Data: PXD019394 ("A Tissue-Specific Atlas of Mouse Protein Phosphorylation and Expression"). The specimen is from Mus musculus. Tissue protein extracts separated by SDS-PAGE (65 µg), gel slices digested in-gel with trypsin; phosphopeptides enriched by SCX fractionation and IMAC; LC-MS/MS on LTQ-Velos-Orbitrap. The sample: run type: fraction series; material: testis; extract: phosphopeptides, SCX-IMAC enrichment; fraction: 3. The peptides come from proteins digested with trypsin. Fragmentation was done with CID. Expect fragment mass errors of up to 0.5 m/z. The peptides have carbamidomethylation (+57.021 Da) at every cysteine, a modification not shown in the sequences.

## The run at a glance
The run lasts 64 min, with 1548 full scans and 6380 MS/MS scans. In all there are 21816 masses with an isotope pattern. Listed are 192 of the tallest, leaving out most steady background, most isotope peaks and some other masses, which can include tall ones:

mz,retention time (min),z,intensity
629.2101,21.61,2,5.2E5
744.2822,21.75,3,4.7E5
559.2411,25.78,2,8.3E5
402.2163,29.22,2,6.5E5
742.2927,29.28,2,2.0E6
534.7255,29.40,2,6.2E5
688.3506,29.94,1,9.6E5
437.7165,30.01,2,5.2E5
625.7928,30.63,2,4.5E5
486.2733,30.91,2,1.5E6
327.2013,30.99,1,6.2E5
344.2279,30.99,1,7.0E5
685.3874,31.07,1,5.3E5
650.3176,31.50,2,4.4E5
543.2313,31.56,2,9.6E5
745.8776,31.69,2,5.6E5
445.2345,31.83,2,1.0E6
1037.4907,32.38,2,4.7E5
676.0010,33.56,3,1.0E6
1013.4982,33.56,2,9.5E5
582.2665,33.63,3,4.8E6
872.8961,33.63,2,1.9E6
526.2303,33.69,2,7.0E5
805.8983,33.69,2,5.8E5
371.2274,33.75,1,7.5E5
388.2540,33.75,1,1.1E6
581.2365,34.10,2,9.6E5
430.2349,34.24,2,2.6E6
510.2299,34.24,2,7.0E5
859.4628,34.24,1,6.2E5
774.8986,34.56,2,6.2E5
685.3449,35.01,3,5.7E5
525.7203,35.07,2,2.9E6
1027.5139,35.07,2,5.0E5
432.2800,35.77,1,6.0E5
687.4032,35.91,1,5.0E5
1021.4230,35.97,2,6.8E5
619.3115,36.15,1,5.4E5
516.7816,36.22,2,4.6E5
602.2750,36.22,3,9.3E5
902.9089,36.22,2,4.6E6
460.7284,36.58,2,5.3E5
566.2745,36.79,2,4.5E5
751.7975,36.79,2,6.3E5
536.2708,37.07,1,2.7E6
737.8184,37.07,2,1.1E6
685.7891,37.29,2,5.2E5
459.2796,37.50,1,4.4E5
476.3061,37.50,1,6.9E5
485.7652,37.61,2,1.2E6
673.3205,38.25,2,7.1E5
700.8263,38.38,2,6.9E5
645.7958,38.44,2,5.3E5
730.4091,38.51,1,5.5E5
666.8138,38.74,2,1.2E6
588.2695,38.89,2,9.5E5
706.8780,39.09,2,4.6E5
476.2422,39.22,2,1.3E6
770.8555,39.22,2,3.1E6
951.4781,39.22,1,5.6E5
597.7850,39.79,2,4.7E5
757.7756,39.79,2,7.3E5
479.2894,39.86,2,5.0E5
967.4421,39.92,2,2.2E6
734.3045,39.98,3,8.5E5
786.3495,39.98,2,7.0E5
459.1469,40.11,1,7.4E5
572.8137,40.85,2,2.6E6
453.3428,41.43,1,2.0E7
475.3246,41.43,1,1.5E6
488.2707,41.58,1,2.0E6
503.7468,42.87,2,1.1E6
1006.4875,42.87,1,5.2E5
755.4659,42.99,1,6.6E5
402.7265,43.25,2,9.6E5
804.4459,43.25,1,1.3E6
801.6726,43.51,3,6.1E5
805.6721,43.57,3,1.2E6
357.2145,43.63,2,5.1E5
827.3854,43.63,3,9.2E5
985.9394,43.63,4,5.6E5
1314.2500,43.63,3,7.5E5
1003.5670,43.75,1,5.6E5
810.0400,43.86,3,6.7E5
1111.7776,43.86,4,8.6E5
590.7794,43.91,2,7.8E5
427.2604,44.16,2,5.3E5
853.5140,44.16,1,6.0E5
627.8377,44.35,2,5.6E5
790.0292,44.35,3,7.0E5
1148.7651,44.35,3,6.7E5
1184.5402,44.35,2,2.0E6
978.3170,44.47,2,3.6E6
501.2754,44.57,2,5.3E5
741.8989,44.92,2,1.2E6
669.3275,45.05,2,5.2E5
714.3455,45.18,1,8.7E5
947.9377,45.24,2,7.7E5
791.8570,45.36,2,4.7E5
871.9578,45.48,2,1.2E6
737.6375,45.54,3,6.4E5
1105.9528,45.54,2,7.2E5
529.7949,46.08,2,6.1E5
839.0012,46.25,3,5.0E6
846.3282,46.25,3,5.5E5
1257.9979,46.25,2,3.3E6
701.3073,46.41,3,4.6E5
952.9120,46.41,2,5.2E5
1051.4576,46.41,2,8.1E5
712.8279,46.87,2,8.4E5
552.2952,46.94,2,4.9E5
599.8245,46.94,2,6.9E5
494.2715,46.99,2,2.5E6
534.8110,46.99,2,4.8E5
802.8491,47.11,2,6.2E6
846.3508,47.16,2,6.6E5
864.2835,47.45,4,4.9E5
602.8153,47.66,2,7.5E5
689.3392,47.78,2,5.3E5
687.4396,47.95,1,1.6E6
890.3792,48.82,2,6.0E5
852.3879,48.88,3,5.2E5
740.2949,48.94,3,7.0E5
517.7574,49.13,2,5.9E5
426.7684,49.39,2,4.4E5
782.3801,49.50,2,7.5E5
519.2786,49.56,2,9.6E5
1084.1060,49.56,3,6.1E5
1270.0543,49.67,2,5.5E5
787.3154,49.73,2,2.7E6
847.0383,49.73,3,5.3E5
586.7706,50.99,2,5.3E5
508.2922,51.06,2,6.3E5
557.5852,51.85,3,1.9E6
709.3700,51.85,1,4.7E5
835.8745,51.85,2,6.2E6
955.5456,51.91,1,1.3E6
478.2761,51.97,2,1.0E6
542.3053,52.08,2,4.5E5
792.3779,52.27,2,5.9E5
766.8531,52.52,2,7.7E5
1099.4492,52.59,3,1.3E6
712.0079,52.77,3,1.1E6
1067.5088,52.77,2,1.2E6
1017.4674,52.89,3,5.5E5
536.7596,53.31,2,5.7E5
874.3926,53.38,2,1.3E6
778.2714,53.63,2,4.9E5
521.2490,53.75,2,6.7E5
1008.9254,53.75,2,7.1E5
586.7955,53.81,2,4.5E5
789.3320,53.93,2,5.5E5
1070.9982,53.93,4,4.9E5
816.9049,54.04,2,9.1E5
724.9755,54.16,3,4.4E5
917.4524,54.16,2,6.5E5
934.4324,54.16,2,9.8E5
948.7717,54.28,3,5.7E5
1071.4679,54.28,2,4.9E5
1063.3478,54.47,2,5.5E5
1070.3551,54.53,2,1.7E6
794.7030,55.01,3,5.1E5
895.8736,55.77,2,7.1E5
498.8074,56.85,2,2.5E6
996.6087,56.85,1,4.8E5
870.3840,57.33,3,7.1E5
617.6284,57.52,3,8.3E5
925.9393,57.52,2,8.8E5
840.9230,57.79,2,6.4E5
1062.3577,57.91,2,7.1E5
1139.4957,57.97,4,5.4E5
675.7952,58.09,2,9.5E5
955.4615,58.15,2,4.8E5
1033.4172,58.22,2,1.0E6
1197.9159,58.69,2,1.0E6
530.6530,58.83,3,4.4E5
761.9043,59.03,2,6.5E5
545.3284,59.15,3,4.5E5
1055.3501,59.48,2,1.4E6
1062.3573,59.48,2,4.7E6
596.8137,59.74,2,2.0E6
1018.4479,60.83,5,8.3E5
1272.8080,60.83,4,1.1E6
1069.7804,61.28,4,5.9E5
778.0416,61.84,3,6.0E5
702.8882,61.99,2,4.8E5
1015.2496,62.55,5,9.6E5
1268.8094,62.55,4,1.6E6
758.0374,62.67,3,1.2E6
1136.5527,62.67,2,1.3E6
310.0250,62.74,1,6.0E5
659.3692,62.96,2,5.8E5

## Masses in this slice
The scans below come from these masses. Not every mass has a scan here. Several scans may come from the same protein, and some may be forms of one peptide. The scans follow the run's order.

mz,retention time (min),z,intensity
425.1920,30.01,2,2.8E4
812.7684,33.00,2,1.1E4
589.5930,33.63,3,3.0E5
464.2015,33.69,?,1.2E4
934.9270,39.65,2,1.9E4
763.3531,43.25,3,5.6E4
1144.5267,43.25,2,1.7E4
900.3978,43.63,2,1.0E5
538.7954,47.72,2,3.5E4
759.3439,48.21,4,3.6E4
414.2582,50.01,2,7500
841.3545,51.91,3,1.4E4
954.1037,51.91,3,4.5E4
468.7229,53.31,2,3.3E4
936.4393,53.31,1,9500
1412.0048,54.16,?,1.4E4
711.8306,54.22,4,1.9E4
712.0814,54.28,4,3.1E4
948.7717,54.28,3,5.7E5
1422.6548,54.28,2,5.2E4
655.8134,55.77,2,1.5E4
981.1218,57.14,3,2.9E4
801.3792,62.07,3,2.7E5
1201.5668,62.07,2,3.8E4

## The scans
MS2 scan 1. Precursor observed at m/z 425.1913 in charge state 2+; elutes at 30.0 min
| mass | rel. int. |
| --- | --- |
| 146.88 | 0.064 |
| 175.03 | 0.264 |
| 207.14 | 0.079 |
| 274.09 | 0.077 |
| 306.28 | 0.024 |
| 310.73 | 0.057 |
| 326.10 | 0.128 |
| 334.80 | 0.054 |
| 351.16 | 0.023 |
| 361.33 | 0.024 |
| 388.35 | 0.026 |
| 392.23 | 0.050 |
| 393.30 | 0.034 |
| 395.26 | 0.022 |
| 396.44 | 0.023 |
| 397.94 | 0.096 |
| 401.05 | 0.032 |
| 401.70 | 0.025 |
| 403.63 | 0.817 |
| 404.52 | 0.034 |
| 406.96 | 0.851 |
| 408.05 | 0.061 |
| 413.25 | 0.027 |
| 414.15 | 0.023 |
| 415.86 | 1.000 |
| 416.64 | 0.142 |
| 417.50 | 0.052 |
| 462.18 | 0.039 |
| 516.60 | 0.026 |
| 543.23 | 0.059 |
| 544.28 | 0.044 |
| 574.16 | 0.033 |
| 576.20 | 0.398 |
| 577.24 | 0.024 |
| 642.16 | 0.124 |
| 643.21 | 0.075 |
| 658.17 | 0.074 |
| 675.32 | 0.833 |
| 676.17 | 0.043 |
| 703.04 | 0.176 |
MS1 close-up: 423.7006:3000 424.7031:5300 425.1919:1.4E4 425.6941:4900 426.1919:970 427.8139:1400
Likeliest peptide: (carb)-MVNDAEK, probability 0.90
Protein: Endoplasmic reticulum chaperone BiP (Hspa5, P20029)
Matched peaks: 462.18 is y4, 576.20 is y5, 675.32 is y6, 175.03 is b1, 274.09 is b2, 574.16 is b5, 703.04 is b6, 415.86 is prec-18^2+, 577.24 is y5 13C, 676.17 is y6 13C

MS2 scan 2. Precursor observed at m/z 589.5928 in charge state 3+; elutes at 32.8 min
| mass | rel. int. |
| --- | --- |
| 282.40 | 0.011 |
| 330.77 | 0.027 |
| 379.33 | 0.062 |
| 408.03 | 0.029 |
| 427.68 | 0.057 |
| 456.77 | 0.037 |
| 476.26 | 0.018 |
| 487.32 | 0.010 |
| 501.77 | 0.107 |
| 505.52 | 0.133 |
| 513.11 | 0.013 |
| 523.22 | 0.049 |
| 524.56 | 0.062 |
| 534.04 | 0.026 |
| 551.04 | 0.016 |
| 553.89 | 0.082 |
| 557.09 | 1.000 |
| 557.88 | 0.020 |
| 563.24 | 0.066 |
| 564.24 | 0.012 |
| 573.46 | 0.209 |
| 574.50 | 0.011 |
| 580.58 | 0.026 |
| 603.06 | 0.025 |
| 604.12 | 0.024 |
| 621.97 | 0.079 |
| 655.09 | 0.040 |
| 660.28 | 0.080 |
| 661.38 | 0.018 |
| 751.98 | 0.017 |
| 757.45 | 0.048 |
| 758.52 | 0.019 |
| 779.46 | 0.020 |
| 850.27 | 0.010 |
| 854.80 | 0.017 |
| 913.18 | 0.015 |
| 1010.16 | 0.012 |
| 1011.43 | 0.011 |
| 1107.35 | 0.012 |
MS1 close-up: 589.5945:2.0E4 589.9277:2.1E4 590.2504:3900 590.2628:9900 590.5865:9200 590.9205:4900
Likeliest peptide: no peptide assigned

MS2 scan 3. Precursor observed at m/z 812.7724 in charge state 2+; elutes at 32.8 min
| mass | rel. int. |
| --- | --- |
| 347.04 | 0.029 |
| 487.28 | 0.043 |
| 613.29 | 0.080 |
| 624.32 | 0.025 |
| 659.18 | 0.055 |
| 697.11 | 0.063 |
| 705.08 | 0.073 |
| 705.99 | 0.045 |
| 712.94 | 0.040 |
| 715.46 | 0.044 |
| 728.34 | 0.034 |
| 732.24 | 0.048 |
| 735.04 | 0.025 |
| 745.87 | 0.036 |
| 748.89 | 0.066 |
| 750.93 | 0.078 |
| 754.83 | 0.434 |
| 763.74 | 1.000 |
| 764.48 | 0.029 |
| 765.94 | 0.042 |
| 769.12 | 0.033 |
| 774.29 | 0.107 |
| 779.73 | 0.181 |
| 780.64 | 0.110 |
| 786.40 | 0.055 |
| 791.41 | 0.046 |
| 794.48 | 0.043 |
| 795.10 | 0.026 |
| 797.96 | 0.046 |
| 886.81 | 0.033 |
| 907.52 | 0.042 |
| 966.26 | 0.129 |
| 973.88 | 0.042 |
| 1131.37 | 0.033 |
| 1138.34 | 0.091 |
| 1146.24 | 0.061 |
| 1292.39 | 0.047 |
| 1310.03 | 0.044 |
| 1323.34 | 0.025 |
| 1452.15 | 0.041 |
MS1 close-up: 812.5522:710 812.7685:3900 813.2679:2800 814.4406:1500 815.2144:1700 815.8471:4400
Likeliest peptide: VPSSLEGS(ph)EGDGDT(ph)D, probability 0.50 or VPSS(ph)LEGSEGDGDT(ph)D, probability 0.25 or VPS(ph)SLEGSEGDGDT(ph)D, probability 0.15
The fragments leave the site open.
Protein: Pseudouridylate synthase 1 homolog (Pus1, Q9WU56)
Matched peaks (best match): 487.28 is y4, 659.18 is y6, 613.29 is b6, 966.26 is b9, 1138.34 is b11, 1323.34 is y12-18, 1292.39 is b13-18, 763.74 is prec-98^2+

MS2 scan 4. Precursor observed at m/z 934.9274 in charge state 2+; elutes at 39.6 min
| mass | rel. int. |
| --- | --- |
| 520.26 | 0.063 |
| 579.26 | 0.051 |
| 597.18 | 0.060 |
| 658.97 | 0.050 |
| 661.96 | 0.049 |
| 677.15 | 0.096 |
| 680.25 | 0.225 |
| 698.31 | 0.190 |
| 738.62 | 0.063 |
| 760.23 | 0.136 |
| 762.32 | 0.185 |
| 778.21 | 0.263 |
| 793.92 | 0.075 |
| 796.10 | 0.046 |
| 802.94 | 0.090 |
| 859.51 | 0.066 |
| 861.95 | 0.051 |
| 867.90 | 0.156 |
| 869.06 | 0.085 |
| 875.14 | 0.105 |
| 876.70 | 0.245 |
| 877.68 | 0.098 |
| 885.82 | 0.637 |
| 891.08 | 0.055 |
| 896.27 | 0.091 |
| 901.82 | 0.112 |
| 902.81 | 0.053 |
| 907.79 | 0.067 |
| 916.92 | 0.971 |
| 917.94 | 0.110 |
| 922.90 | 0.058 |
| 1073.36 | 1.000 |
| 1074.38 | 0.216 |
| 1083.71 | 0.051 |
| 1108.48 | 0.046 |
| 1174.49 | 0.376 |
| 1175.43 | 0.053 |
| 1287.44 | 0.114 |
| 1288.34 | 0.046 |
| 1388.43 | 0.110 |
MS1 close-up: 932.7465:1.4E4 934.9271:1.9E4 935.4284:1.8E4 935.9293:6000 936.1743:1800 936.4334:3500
Likeliest peptide: S(ph)PESTLTPTLNQNVCK, probability 0.90 or SPES(ph)TLTPTLNQNVCK, probability 0.05
The fragments leave the site open.
Protein: Ras association domain-containing protein 5 (Rassf5, Q5EBH1)
Matched peaks (best match): 520.26 is y4, 762.32 is y6, 1073.36 is y9, 1174.49 is y10, 1287.44 is y11, 1388.43 is y12, 802.94 is y14^2+, 796.10 is b7, 793.92 is y14-18^2+, 597.18 is b6-98, 677.15 is b6-18, 698.31 is b7-98, 778.21 is b7-18, 896.27 is b9-98, 875.14 is y7 or b8-18, 885.82 is prec-98^2+, 1074.38 is y9 13C, 1175.43 is y10 13C, 1288.34 is y11 13C

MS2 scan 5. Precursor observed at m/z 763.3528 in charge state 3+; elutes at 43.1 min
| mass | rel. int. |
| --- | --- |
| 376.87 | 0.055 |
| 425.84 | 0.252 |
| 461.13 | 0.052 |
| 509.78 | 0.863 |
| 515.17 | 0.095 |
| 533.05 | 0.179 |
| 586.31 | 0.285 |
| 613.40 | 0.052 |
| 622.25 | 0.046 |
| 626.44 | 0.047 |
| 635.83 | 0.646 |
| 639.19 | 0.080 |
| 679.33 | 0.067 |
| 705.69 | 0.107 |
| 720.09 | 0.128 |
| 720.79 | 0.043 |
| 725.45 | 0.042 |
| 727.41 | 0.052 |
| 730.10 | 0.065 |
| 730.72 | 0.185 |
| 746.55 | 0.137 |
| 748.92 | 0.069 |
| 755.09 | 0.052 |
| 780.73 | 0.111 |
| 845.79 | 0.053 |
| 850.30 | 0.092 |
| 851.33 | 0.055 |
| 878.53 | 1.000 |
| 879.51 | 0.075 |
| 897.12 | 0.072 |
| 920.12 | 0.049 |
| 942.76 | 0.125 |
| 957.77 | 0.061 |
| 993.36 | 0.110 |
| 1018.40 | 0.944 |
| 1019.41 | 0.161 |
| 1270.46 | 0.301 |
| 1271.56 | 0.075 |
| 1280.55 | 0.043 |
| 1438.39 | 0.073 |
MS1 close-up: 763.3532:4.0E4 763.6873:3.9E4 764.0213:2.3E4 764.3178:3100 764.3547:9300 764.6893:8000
Likeliest peptide: (ac)-METEPVSVQKVPAPPGS(ph)PCR, probability 0.99
Protein: Protein PML (Pml, Q60953)
Matched peaks: 850.30 is y7, 1018.40 is y9, 509.78 is y9^2+, 878.53 is y16^2+, 942.76 is y17^2+, 993.36 is y18^2+, 705.69 is y19^3+, 533.05 is b4, 586.31 is b10^2+, 1270.46 is b11, 635.83 is b11^2+, 720.09 is b13^2+, 639.19 is y5-17, 425.84 is y7^2+ or y12-98^3+, 780.73 is y14^2+ or y15-98^2+, 730.72 is prec-98^3+, 851.33 is y7 13C, 1019.41 is y9 13C, 1271.56 is b11 13C

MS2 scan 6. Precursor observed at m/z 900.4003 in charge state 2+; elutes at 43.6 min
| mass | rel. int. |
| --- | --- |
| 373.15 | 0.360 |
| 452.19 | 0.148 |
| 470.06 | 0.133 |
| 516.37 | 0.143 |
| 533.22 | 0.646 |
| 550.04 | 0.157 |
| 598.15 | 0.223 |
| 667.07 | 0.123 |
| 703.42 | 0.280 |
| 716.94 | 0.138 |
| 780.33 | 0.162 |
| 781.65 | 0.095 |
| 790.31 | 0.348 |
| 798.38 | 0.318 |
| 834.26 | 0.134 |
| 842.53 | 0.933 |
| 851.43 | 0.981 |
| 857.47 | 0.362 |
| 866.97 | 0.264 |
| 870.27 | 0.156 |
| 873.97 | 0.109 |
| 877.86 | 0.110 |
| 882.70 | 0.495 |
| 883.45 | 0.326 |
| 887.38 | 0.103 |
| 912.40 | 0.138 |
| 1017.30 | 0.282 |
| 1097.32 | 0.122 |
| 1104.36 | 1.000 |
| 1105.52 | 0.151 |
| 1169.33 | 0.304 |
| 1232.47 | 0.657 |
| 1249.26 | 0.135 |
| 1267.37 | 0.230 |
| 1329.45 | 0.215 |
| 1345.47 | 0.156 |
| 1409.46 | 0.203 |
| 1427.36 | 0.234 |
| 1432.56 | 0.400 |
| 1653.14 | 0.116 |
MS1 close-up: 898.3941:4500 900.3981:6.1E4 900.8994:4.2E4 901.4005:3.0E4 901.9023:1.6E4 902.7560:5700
Likeliest peptide: S(ph)AESLQSLNSGLCPEK, probability 0.95
Protein: Prickle-like protein 1 (Prickle1, Q3U5C7)
Matched peaks: 373.15 is y3, 533.22 is y4, 703.42 is y6, 790.31 is y7, 1017.30 is y9, 1104.36 is y10, 1232.47 is y11, 1345.47 is y12, 1432.56 is y13, 716.94 is y13^2+, 781.65 is y14^2+, 1097.32 is b10, 1267.37 is b12, 1427.36 is b13, 887.38 is y8-17, 470.06 is b5-98, 550.04 is b5-18, 598.15 is b6-98, 798.38 is b8-98, 912.40 is b9-98, 1169.33 is b12-98, 1249.26 is b12-18, 1329.45 is b13-98, 1409.46 is b13-18, 851.43 is prec-98^2+, 1105.52 is y10 13C

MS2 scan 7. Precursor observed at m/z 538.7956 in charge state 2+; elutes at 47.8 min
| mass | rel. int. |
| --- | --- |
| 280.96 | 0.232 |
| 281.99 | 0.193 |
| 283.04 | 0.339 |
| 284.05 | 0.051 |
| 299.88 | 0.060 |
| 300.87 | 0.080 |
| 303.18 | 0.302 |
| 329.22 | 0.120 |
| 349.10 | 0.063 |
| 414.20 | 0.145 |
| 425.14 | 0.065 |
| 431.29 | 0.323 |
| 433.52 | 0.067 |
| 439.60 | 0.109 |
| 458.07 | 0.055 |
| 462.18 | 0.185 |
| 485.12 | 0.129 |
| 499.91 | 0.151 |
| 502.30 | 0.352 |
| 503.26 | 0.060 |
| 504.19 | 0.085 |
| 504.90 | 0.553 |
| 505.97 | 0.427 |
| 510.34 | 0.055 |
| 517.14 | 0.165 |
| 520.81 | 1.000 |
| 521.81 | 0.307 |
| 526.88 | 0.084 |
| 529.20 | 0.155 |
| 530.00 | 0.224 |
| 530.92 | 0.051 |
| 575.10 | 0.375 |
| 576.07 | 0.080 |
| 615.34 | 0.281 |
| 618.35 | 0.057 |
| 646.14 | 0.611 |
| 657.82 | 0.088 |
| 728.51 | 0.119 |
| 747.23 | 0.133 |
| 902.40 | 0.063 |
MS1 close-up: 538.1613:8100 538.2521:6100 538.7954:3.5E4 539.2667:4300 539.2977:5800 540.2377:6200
Likeliest peptide: (carb)-AAYLLAQQR, probability 0.85 or other, probability 0.15
Protein: Germ cell nuclear acidic protein (Gcna, A0A1D9BZF0)
Matched peaks: 303.18 is y2, 431.29 is y3, 502.30 is y4, 615.34 is y5, 728.51 is y6, 349.10 is b3, 462.18 is b4, 575.10 is b5, 646.14 is b6, 902.40 is b8, 414.20 is y3-17, 618.35 is a6, 530.00 is prec-18^2+, 503.26 is y4 13C, 576.07 is b5 13C

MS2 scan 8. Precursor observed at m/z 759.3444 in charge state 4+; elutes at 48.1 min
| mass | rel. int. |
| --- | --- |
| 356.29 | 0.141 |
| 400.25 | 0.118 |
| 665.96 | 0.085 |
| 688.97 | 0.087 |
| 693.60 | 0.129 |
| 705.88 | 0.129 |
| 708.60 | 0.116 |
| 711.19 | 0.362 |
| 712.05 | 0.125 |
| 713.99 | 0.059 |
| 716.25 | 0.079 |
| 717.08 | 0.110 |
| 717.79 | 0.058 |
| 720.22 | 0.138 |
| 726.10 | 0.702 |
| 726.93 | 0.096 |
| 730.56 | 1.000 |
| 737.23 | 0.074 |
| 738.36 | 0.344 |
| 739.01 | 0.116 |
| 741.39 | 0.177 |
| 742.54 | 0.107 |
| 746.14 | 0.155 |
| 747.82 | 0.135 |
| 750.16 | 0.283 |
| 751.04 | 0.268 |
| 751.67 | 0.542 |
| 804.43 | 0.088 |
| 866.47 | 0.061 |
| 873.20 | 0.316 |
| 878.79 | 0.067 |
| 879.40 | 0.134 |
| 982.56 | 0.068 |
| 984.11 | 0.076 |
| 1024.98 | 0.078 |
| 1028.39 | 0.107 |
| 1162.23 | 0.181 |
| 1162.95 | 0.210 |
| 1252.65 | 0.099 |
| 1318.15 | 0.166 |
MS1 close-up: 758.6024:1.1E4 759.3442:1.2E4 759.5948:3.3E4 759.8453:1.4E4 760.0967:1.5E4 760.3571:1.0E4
Likeliest peptide: S(ph)QSGS(ph)PAAPVEQVVIHTDTSGDPTLPQR, probability 0.10 or SQSGS(ph)PAAPVEQVVIHTDTS(ph)GDPTLPQR, probability 0.10 or SQSGS(ph)PAAPVEQVVIHT(ph)DTSGDPTLPQR, probability 0.05 or SQSGS(ph)PAAPVEQVVIHTDT(ph)SGDPTLPQR, probability 0.05 or other, probability 0.70
The fragments leave the site open.
Protein: Mediator of DNA damage checkpoint protein 1 (Mdc1, Q5PSV9), if the peptide is right
Matched peaks (best match): 400.25 is y3, 711.19 is y6, 356.29 is y6^2+, 730.56 is y20^3+, 982.56 is b18^2+, 1162.95 is b22^2+, 866.47 is y8-17, 984.11 is b19-98^2+, 1252.65 is b24-18^2+, 712.05 is y6 13C

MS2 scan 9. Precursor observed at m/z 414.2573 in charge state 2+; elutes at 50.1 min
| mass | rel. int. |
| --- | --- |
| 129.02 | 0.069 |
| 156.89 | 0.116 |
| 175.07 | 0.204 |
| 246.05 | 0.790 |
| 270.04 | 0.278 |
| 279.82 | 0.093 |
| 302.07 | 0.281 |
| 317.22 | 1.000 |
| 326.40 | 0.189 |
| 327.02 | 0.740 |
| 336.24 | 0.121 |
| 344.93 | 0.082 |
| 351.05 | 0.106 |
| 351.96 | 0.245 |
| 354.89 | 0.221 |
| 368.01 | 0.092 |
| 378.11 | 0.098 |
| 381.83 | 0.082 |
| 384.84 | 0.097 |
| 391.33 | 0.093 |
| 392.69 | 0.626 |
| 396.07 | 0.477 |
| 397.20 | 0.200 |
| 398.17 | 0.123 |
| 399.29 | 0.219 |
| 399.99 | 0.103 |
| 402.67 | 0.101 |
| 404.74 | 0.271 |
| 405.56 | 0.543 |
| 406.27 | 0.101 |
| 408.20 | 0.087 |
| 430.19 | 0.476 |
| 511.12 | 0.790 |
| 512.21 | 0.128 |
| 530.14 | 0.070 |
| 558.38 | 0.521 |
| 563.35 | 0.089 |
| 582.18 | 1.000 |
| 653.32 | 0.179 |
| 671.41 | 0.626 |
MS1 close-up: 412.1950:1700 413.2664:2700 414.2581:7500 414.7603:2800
Likeliest peptide: (carb)-LIQIAAR, probability 0.80 or (carb)-ILQLAAR, probability 0.05
These differ only by I and L, which have the same mass.
Protein: Heterogeneous nuclear ribonucleoprotein U-like protein 1 (Hnrnpul1, Q8VDM6)
Matched peaks (best match): 175.07 is y1, 246.05 is y2, 317.22 is y3, 430.19 is y4, 558.38 is y5, 279.82 is y5^2+, 671.41 is y6, 336.24 is y6^2+, 156.89 is b1, 270.04 is b2, 511.12 is b4, 582.18 is b5, 653.32 is b6, 129.02 is a1, 405.56 is prec-18^2+, 512.21 is b4 13C

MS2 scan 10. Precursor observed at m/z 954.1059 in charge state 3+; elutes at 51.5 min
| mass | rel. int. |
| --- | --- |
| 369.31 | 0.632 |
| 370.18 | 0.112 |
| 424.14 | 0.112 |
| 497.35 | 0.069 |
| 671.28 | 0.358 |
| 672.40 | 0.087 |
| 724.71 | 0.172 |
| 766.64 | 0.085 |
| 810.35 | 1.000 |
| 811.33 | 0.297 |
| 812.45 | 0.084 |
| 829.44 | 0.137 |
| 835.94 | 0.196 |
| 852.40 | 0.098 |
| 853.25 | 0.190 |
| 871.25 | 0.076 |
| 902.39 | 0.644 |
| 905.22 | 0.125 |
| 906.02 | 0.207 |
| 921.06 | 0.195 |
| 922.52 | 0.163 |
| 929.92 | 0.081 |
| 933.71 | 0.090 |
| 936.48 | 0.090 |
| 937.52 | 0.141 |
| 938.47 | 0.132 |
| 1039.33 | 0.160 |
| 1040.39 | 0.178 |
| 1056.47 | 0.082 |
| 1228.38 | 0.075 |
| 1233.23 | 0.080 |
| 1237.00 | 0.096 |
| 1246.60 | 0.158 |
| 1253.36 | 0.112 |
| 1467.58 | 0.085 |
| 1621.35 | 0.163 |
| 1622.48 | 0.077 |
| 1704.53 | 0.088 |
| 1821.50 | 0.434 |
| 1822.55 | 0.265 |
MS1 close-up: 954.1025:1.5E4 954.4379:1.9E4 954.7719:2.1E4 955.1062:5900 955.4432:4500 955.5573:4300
Likeliest peptide: EIIPDS(ph)PM(ox)DVDEALTVTQPESQPPR, probability 0.90
Protein: Mediator of DNA damage checkpoint protein 1 (Mdc1, Q5PSV9)
Matched peaks: 369.31 is y3, 497.35 is y4, 810.35 is y7, 1039.33 is y9, 1253.36 is y22^2+, 1621.35 is b14, 1821.50 is b16, 1246.60 is b22^2+, 1704.53 is b15-18, 902.39 is b16-18^2+, 853.25 is b15-18^2+ or b15-17^2+, 370.18 is y3 13C, 1622.48 is b14 13C, 1822.55 is b16 13C

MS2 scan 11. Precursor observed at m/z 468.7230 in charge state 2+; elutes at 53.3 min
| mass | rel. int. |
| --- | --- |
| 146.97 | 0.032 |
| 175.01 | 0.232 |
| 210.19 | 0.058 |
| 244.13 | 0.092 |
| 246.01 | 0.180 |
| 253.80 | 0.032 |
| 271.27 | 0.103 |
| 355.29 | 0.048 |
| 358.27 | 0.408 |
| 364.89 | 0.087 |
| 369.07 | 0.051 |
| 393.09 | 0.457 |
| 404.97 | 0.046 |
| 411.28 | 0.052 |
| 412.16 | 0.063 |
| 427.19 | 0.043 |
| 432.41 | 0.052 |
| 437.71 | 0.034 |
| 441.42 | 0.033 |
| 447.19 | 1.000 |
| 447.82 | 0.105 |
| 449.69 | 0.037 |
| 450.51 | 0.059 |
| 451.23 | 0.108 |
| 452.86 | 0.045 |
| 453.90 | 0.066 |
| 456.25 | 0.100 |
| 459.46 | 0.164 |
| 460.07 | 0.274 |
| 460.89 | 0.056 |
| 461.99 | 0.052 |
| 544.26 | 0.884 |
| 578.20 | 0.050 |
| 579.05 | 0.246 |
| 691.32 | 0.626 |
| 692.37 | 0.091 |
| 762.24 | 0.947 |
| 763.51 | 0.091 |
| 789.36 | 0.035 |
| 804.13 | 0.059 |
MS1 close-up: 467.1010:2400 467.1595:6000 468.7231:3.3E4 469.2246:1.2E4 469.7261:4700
Likeliest peptide: (carb)-MAFWNPK, probability 0.90
Protein: Glutathione S-transferase Mu 2 (Gstm2, P15626)
Matched peaks: 244.13 is y2, 358.27 is y3, 544.26 is y4, 691.32 is y5, 762.24 is y6, 175.01 is b1, 246.01 is b2, 393.09 is b3, 579.05 is b4, 459.46 is prec-18^2+, 692.37 is y5 13C

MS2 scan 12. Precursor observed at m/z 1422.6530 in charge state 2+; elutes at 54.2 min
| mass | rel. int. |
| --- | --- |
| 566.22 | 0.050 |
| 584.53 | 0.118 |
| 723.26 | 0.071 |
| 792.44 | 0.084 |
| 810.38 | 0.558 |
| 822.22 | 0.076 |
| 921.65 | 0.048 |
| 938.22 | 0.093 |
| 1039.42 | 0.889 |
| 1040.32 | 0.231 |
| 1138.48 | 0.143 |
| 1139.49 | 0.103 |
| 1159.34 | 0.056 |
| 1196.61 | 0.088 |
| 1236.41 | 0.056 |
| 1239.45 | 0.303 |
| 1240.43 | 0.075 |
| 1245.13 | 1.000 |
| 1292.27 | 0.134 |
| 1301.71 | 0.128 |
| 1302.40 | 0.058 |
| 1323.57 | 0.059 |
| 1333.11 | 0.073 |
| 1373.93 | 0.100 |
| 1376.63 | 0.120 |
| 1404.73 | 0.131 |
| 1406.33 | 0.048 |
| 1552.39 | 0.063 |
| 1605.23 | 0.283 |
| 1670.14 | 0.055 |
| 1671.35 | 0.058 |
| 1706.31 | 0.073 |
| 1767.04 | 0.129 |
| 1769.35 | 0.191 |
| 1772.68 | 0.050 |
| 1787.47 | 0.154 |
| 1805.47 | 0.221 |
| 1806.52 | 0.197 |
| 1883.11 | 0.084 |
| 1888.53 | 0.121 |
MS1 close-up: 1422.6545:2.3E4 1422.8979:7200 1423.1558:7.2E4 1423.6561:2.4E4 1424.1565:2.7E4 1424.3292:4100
Against scan 10, the neutral mass is about 16.00 Da lighter. The peaks in common include scan 10's y7 and y9. Moved by the same mass, divided by the ion's charge: scan 10's b16 to 1805.47, y22^2+ to 1245.13.
Likeliest peptide: EIIPDS(ph)PMDVDEALTVTQPESQPPR, probability 0.99
Protein: Mediator of DNA damage checkpoint protein 1 (Mdc1, Q5PSV9)
Matched peaks: 810.38 is y7, 938.22 is y8, 1039.42 is y9, 1138.48 is y10, 1239.45 is y11, 1767.04 is y16, 1196.61 is y21^2+, 1245.13 is y22^2+, 1301.71 is y23^2+, 1292.27 is b11, 1805.47 is b16, 566.22 is y5-18, 1159.34 is b10-18, 1323.57 is b12-98, 1787.47 is b16-18, 1888.53 is b17-18, 1373.93 is prec-98^2+, 1040.32 is y9 13C, 1139.49 is y10 13C, 1240.43 is y11 13C, 1806.52 is b16 13C

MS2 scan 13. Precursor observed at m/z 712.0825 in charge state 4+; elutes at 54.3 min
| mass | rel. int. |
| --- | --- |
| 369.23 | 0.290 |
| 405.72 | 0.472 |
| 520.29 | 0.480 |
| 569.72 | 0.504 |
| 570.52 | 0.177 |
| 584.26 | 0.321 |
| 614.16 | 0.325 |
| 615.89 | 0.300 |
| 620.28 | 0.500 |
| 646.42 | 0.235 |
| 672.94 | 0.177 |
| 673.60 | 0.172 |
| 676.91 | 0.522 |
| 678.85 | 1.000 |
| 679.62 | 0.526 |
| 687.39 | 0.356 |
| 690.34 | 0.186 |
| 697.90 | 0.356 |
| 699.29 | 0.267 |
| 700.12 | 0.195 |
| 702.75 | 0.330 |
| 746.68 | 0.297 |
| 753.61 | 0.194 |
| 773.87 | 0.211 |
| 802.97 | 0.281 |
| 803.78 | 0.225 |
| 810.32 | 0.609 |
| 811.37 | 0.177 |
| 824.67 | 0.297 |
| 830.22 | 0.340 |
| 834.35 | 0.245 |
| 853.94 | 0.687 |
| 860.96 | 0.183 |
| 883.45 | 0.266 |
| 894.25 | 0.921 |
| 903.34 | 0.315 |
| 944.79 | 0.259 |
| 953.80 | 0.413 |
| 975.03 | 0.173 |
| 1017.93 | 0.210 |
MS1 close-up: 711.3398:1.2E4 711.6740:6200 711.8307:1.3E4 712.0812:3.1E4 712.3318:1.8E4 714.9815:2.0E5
Likeliest peptide: EIIPDS(ph)PMDVDEALTVTQPESQPPR with an M+1 precursor, probability 0.90
Protein: Mediator of DNA damage checkpoint protein 1 (Mdc1, Q5PSV9)
Matched peaks: 369.23 is y3, 584.26 is y5, 810.32 is y7, 405.72 is y7^2+, 520.29 is y9^2+, 620.28 is y11^2+, 676.91 is y12^2+, 834.35 is y15^2+, 746.68 is b13^2+, 853.94 is b15^2+, 903.34 is b16^2+, 953.80 is b17^2+, 697.90 is b13-98^2+, 1017.93 is b18^2+ or b19-98^2+, 687.39 is prec-98^4+, 811.37 is y7 13C

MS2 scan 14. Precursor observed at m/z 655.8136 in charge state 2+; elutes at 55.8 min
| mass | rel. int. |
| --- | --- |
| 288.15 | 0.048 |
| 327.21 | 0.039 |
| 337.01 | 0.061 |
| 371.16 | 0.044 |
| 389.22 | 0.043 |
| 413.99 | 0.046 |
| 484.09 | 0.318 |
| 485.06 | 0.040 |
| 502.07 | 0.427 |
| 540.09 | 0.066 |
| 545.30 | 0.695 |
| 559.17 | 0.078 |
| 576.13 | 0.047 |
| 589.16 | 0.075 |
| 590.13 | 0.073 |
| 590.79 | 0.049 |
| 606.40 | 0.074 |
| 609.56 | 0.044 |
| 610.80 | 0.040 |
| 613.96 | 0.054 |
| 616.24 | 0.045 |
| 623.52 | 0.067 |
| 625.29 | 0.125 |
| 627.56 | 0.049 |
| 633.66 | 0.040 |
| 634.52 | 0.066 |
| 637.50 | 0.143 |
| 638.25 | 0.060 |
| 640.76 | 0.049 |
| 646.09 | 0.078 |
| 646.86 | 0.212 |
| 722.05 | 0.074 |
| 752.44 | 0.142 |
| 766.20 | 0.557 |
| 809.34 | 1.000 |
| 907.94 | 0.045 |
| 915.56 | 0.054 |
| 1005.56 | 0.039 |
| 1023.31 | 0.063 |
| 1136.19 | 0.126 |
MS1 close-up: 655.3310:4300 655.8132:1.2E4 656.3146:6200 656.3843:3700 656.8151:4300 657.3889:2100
Likeliest peptide: (carb)-PM(ox)TLGYWDIR, probability 0.85 or other, probability 0.15
Protein: Glutathione S-transferase Mu 2 (Gstm2, P15626) (or a close relative)
Matched peaks: 589.16 is y4, 752.44 is y5, 809.34 is y6, 502.07 is b4, 559.17 is b5, 722.05 is b6, 1136.19 is b9, 371.16 is b3-18, 484.09 is b4-18, 646.86 is prec-18^2+, 485.06 is b4-18 13C

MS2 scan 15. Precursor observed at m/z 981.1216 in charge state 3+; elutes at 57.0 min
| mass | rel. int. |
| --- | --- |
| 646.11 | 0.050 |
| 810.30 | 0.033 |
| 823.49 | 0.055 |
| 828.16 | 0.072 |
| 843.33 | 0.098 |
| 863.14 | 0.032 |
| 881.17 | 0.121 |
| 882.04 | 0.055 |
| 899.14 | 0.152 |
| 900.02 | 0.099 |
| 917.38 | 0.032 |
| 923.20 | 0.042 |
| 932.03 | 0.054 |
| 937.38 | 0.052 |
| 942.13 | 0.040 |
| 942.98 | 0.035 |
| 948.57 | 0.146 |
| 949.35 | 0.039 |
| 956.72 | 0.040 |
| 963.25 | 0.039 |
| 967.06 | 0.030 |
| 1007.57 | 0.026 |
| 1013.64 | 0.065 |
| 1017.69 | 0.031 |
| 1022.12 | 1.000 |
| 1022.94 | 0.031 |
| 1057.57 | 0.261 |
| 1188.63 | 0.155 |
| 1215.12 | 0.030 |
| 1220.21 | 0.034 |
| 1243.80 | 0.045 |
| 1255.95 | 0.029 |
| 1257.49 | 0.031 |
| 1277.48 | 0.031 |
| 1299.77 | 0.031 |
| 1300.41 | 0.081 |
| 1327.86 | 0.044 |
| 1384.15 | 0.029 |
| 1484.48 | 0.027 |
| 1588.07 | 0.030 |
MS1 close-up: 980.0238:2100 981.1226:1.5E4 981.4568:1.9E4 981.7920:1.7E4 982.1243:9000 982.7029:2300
Likeliest peptide: SVTDYDFAPFLNNS(ph)PQQNPAAQLPAR, probability 0.90
Protein: Unconventional myosin-VI (Myo6, Q64331)
Matched peaks: 823.49 is y8, 937.38 is y9, 843.33 is y15^2+, 1022.12 is y18^2+, 1057.57 is y19^2+, 1188.63 is y21^2+, 828.16 is b7, 899.14 is b8, 1484.48 is b13, 1300.41 is b23^2+, 1384.15 is b25^2+, 810.30 is b7-18, 881.17 is b8-18, 948.57 is prec-98^3+, 882.04 is b8-18 13C

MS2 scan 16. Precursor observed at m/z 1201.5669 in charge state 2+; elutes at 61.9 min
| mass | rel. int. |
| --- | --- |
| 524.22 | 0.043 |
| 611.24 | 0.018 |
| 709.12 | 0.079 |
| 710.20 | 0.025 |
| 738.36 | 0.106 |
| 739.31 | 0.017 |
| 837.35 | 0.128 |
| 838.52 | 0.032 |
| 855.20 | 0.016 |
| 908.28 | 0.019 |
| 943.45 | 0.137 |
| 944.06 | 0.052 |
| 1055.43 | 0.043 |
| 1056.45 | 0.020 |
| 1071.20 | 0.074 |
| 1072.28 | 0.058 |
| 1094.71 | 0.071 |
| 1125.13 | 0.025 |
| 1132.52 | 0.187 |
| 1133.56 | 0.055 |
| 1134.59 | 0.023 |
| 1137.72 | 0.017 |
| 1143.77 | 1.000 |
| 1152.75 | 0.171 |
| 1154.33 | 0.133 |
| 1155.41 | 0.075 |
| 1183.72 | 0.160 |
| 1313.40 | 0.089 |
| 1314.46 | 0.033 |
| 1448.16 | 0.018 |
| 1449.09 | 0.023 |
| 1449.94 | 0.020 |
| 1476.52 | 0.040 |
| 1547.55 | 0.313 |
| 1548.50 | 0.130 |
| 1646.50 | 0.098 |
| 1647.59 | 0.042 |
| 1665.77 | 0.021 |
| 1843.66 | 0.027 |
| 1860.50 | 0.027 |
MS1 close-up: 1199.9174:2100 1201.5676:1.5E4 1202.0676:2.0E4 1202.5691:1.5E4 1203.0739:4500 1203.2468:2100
Likeliest peptide: EYGS(ph)PLKAYT(ph)PVVVTLWYR, probability 0.85 or EYGS(ph)PLKAY(ph)TPVVVTLWYR, probability 0.05 or EY(ph)GSPLKAYT(ph)PVVVTLWYR, probability 0.05
The fragments leave the site open.
Protein: Cyclin-dependent kinase 11B (Cdk11b, P24788)
Matched peaks (best match): 524.22 is y3, 738.36 is y5, 837.35 is y6, 1132.52 is y9, 1313.40 is y10, 1476.52 is y11, 1547.55 is y12, 943.45 is y15^2+, 1055.43 is y17^2+, 855.20 is b7, 709.12 is b6-18, 908.28 is b8-18, 1071.20 is b9-18, 1646.50 is b14-18, 1152.75 is prec-98^2+, 710.20 is b6-18 13C, 739.31 is y5 13C, 1133.56 is y9 13C, 1314.46 is y10 13C

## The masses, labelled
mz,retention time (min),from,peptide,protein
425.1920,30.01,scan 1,(carb)-MVNDAEK,Hspa5
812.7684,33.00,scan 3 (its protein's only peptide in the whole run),VPSSLEGS(ph)EGDGDT(ph)D (site uncertain),Pus1 (rests on one peptide)
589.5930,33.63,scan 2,unknown,-
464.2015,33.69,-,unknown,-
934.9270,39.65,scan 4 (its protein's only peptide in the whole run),S(ph)PESTLTPTLNQNVCK (site uncertain),Rassf5 (rests on one peptide)
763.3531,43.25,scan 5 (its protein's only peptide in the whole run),(ac)-METEPVSVQKVPAPPGS(ph)PCR,Pml (rests on one peptide)
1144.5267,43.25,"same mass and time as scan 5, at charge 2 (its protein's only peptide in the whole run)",(ac)-METEPVSVQKVPAPPGS(ph)PCR,Pml (rests on one peptide)
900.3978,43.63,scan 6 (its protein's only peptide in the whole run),S(ph)AESLQSLNSGLCPEK,Prickle1 (rests on one peptide)
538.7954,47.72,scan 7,(carb)-AAYLLAQQR,Gcna
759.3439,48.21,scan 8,S(ph)QSGS(ph)PAAPVEQVVIHTDTSGDPTLPQR (only a guess),"Mdc1, if the peptide is right"
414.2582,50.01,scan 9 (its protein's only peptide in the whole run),(carb)-LIQIAAR (I or L uncertain),Hnrnpul1 (rests on one peptide)
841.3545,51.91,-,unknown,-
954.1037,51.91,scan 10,EIIPDS(ph)PM(ox)DVDEALTVTQPESQPPR,Mdc1
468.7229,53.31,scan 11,(carb)-MAFWNPK,Gstm2
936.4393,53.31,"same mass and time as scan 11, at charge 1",(carb)-MAFWNPK,Gstm2
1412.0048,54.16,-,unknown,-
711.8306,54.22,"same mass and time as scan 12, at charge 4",EIIPDS(ph)PMDVDEALTVTQPESQPPR,Mdc1
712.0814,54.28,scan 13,EIIPDS(ph)PMDVDEALTVTQPESQPPR with an M+1 precursor,Mdc1
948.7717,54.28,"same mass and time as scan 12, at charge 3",EIIPDS(ph)PMDVDEALTVTQPESQPPR,Mdc1
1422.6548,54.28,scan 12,EIIPDS(ph)PMDVDEALTVTQPESQPPR,Mdc1
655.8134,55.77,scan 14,(carb)-PM(ox)TLGYWDIR,Gstm2 (or a close relative)
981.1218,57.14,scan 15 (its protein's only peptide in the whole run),SVTDYDFAPFLNNS(ph)PQQNPAAQLPAR,Myo6 (rests on one peptide)
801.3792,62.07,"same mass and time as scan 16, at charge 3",EYGS(ph)PLKAYT(ph)PVVVTLWYR (site uncertain),Cdk11b
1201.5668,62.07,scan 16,EYGS(ph)PLKAYT(ph)PVVVTLWYR (site uncertain),Cdk11b

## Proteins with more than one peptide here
- Scans 11 and 14: 2 peptides of Glutathione S-transferase Mu 2 (Gstm2, P15626). These scans cover residues 2-11 and 212-218 of its 218 residues. 1 of the peptides could also come from a close relative.